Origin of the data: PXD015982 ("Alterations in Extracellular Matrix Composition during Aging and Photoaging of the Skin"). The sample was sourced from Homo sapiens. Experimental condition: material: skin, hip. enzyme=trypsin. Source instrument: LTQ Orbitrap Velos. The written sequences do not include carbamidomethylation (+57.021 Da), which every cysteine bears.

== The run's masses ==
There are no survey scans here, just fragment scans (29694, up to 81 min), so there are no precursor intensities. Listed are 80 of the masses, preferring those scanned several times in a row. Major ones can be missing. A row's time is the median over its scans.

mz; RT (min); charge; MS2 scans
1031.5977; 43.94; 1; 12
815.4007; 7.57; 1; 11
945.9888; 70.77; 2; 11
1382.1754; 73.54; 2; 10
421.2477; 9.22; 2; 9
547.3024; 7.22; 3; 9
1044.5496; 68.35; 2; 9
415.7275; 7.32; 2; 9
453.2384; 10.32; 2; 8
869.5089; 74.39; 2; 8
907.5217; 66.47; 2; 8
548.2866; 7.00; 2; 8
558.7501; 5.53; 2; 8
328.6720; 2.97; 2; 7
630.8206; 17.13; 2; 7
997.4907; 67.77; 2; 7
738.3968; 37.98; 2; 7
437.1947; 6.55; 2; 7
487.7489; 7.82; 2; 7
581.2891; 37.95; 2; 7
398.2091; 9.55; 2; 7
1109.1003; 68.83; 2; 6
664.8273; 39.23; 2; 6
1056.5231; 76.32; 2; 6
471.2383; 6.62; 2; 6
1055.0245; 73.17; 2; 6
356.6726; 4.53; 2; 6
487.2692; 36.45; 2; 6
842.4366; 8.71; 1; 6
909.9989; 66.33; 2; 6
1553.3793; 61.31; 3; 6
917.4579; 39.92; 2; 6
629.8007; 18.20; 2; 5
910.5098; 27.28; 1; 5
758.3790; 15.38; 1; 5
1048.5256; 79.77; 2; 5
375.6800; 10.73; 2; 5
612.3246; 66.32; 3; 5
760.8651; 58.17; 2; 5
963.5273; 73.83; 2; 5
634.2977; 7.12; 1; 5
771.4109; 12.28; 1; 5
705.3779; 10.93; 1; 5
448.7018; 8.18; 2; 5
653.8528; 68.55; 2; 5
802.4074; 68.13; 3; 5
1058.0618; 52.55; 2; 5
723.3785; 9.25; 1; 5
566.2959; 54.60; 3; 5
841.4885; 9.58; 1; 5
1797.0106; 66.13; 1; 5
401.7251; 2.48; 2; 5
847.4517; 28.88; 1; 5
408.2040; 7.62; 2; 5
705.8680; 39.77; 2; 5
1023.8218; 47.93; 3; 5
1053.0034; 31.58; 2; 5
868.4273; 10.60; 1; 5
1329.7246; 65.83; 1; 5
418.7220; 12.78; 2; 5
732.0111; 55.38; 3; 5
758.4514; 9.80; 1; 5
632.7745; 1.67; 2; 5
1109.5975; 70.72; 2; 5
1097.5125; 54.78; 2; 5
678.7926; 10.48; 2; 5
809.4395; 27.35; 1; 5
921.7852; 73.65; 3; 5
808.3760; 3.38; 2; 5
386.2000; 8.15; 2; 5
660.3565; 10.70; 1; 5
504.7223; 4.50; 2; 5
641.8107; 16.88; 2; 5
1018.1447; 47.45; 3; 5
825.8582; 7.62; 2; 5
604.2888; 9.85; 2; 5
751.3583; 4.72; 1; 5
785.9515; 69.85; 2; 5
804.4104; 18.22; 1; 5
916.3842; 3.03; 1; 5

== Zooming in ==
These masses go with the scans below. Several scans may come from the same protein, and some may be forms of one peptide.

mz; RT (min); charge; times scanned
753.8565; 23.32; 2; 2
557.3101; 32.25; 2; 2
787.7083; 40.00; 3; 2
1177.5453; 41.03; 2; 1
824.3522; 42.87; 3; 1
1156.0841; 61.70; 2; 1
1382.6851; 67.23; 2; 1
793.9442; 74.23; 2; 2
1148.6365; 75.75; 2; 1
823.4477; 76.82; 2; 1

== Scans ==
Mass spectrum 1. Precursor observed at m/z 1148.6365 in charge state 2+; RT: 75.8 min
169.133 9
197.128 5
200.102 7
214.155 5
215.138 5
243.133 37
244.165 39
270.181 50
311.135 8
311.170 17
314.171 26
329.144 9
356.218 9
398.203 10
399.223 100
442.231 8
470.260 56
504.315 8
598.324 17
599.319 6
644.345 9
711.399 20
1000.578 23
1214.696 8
Match: [+43.0058]-LLEAQIASGGVVDPVNSVFLPK
P(correct): 0.40
Annotation:
| m/z | ion |
|---|---|
| 169.133 | int(PV-CO) |
| 197.128 | int(PV) |
| 200.102 | int(AQ) |
| 215.138 | int(LE-CO) |
| 243.133 | int(LE) |
| 244.165 | y2 |
| 270.181 | b2 |
| 311.135 | int(EAQ-H2O) |
| 311.170 | int(PVN) |
| 314.171 | int(LEA) |
| 329.144 | int(EAQ) |
| 398.203 | int(PVNS) |
| 399.223 | b3 |
| 442.231 | int(LEAQ) |
| 470.260 | b4 |
| 504.315 | y4 |
| 598.324 | b5 |
| 599.319 | y11-NH3++ |
| 711.399 | b6 |
| 1000.578 | y9 |

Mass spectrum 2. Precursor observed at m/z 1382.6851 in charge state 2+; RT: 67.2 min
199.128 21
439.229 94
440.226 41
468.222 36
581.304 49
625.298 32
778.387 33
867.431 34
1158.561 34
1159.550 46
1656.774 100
Match: ATASHLSQALQAALQDYELQADTYR
P(correct): 0.90
Annotation:
| m/z | ion |
|---|---|
| 439.229 | y3 |
| 440.226 | a5 |
| 468.222 | b5 |
| 581.304 | b6 |
| 625.298 | y5 |
| 778.387 | b8-H2O |
| 867.431 | b9 |
| 1158.561 | y9 |
| 1656.774 | y14 |

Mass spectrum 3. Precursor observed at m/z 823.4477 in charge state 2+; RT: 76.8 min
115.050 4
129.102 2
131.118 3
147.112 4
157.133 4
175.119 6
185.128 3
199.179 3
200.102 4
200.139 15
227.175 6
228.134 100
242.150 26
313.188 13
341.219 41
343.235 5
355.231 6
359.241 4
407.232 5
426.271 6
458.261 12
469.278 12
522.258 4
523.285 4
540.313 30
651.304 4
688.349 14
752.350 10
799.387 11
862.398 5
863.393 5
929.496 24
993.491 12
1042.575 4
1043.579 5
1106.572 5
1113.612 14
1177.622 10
Match: [+43.0058]-ALLQAILQTEDM[+15.9949]LK
P(correct): 0.90
Annotation:
| m/z | ion |
|---|---|
| 115.050 | b1 |
| 129.102 | y1-H2O |
| 147.112 | y1 |
| 157.133 | int(AI-CO) |
| 185.128 | int(AI) |
| 199.179 | int(LL-CO) |
| 200.102 | int(QA) |
| 200.139 | a2 |
| 227.175 | int(LL) |
| 228.134 | b2 |
| 242.150 | int(LQ) |
| 313.188 | int(LQA) |
| 341.219 | b3 |
| 343.235 | y3-CH4SO |
| 355.231 | int(LLQ) |
| 407.232 | y3 |
| 426.271 | int(LLQA) |
| 458.261 | y4-CH4SO |
| 469.278 | b4 |
| 522.258 | y4 |
| 523.285 | b5-NH3 |
| 540.313 | b5 |
| 651.304 | y5 |
| 688.349 | y6-CH4SO |
| 752.350 | y6 |
| 862.398 | y7-H2O |
| 863.393 | y7-H2O 13C |
| 929.496 | y8-CH4SO |
| 993.491 | y8 |
| 1042.575 | y9-CH4SO |
| 1043.579 | y9-CH4SO 13C |
| 1106.572 | y9 |
| 1113.612 | y10-CH4SO |
| 1177.622 | y10 |

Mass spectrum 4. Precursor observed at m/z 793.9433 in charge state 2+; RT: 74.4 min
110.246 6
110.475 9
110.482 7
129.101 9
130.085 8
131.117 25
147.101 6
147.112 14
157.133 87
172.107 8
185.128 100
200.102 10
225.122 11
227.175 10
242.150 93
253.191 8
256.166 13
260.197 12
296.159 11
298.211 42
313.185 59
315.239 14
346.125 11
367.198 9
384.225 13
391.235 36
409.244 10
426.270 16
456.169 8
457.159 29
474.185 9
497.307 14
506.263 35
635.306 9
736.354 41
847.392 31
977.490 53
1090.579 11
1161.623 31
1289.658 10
Match: ALLQAILQTEDMLK
P(correct): 0.99
Annotation:
| m/z | ion |
|---|---|
| 129.101 | y1-H2O |
| 130.085 | y1-NH3 |
| 147.112 | y1 |
| 157.133 | a2 |
| 172.107 | int(QA-CO) |
| 185.128 | b2 |
| 200.102 | int(QA) |
| 227.175 | int(LL) |
| 242.150 | int(LQ) |
| 260.197 | y2 |
| 298.211 | b3 |
| 313.185 | int(LQA) |
| 346.125 | int(TED) |
| 391.235 | y3 |
| 409.244 | b4-NH3 |
| 426.270 | b4 |
| 474.185 | int(QTED) |
| 497.307 | b5 |
| 506.263 | y4 |
| 635.306 | y5 |
| 736.354 | y6 |
| 847.392 | y7-NH3 |
| 977.490 | y8 |
| 1090.579 | y9 |
| 1161.623 | y10 |

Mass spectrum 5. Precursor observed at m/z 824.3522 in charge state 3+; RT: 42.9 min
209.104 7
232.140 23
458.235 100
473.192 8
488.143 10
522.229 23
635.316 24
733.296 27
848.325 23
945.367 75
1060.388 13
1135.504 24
Match: PSEHALVDNDGLYDPDCDPEGR
P(correct): 0.90
Annotation:
| m/z | ion |
|---|---|
| 209.104 | int(HA) |
| 232.140 | y2 |
| 458.235 | y4 |
| 473.192 | y8++ |
| 488.143 | int(DPDC) |
| 522.229 | b5 |
| 635.316 | b6 |
| 733.296 | y6 |
| 848.325 | y7 |
| 945.367 | y8 |
| 1060.388 | y9 |
| 1135.504 | b11 |

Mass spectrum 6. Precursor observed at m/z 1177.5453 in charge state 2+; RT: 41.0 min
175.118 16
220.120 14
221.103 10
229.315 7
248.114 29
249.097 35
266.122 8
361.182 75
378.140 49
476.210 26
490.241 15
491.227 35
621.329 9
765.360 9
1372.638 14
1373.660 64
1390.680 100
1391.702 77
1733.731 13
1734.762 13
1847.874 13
Match: QHELLSQEQSVNQLEDDGER
P(correct): 0.90
Annotation:
| m/z | ion |
|---|---|
| 175.118 | y1 |
| 248.114 | b2-H2O |
| 249.097 | b2-NH3 |
| 266.122 | b2 |
| 361.182 | y3 |
| 378.140 | b3-NH3 |
| 476.210 | y4 |
| 490.241 | b4-H2O |
| 491.227 | b4-NH3 |
| 621.329 | b5 |
| 1733.731 | y15 |

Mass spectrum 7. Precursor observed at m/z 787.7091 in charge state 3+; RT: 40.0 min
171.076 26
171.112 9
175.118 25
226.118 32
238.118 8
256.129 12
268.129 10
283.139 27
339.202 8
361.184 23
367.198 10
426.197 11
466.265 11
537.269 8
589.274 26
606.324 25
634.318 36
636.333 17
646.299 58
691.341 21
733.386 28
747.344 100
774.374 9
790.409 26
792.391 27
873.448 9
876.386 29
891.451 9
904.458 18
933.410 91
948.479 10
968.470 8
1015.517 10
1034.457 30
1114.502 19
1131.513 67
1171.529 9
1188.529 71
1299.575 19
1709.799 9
Match: TGPP[+15.9949]GPP[+15.9949]GVVGPQGPTGETGPMGER
P(correct): 0.70
Annotation:
| m/z | ion |
|---|---|
| 171.076 | int(P[+15.9949]G) |
| 175.118 | y1 |
| 226.118 | int(PQ) |
| 238.118 | b3-H2O |
| 256.129 | b3 |
| 268.129 | int(GPP[+15.9949]) |
| 283.139 | int(GPQ) |
| 361.184 | y3 |
| 367.198 | int(PP[+15.9949]GV) |
| 426.197 | b5 |
| 466.265 | int(PP[+15.9949]GVV) |
| 537.269 | int(P[+15.9949]GPP[+15.9949]GV) |
| 589.274 | y5 |
| 646.299 | y6 |
| 747.344 | y7 |
| 774.374 | b9-H2O |
| 792.391 | b9 |
| 873.448 | b10-H2O |
| 876.386 | y8 |
| 891.451 | b10 |
| 933.410 | y9 |
| 948.479 | b11 |
| 968.470 | y20++ |
| 1034.457 | y10 |
| 1131.513 | y11 |
| 1188.529 | y12 |
| 1299.575 | y13-NH3 |

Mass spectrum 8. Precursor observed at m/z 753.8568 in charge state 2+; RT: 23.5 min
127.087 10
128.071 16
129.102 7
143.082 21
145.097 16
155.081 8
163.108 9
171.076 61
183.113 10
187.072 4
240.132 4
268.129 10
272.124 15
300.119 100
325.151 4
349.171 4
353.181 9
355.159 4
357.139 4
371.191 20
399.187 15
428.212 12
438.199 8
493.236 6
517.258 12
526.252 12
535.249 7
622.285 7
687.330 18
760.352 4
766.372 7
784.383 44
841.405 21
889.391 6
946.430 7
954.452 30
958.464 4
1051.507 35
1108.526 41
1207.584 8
Match: GEAGHPGPPGPPGPPGE
P(correct): 0.35
Annotation:
| m/z | ion |
|---|---|
| 187.072 | b2 |
| 399.187 | y4 |
| 438.199 | y5-H2O |
| 526.252 | b12++ |
| 535.249 | y6-H2O |
| 954.452 | b11 |
| 958.464 | y11 |
| 1051.507 | b12 |
| 1108.526 | b13 |

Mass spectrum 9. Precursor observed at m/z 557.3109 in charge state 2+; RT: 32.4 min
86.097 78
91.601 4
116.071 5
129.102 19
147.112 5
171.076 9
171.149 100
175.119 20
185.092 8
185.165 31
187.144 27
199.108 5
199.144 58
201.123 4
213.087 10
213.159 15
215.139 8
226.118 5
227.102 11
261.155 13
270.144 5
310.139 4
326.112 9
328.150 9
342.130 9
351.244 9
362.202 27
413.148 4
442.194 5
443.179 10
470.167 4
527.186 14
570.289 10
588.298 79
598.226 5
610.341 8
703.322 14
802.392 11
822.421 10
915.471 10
Match: VVIVDPETNK
P(correct): 0.99
Annotation:
| m/z | ion |
|---|---|
| 86.097 | Imm-L/I |
| 129.102 | y1-H2O |
| 147.112 | y1 |
| 171.149 | a2 |
| 185.092 | int(DP-CO) |
| 185.165 | int(VI-CO) |
| 199.108 | int(PE-CO) |
| 199.144 | b2 |
| 213.087 | int(DP) |
| 213.159 | int(VI) |
| 227.102 | int(PE) |
| 261.155 | y2 |
| 310.139 | int(PET-H2O) |
| 328.150 | int(PET) |
| 342.130 | int(DPE) |
| 362.202 | y3 |
| 442.194 | int(PETN) |
| 570.289 | y5-H2O |
| 588.298 | y5 |
| 703.322 | y6 |
| 802.392 | y7 |
| 915.471 | y8 |

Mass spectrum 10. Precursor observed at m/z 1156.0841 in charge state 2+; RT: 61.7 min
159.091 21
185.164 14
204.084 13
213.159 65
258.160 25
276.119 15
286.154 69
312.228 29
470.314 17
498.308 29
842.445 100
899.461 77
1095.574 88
Match: VLVWVTDGGSSDPVGPPMQELK
P(correct): 0.90
Annotation:
| m/z | ion |
|---|---|
| 159.091 | Imm-W |
| 185.164 | a2 |
| 213.159 | b2 |
| 258.160 | int(VW-CO) |
| 286.154 | int(VW) |
| 312.228 | b3 |
| 470.314 | a4 |
| 498.308 | b4 |
| 842.445 | y7 |
| 899.461 | y8 |
| 1095.574 | y10 |

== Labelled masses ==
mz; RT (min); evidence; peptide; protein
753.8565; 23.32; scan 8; GEAGHPGPPGPPGPPGE (only a guess); COL5A1, if the peptide is right
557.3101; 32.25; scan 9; VVIVDPETNK; DSP
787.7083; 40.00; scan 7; TGPP[+15.9949]GPP[+15.9949]GVVGPQGPTGETGPMGER (uncertain); COL5A1, if the peptide is right
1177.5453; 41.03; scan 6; QHELLSQEQSVNQLEDDGER; EVPL
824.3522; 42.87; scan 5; PSEHALVDNDGLYDPDCDPEGR; TACSTD2
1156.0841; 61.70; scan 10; VLVWVTDGGSSDPVGPPMQELK; VWA1
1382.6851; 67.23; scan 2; ATASHLSQALQAALQDYELQADTYR; EVPL
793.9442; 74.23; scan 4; ALLQAILQTEDMLK; DSP
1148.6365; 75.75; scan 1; [+43.0058]-LLEAQIASGGVVDPVNSVFLPK (only a guess); DSP, if the peptide is right
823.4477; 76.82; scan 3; [+43.0058]-ALLQAILQTEDM[+15.9949]LK; DSP

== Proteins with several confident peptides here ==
- Scans 2 and 6: 2 peptides of Envoplakin (EVPL, Q92817). These scans cover residues 273-292 and 805-829 of its 2033 residues.
- Scans 3, 4 and 9: 2 peptides of Desmoplakin (DSP, P15924). These scans cover residues 772-785 and 2466-2475 of its 2871 residues. Scan 1 may belong here too.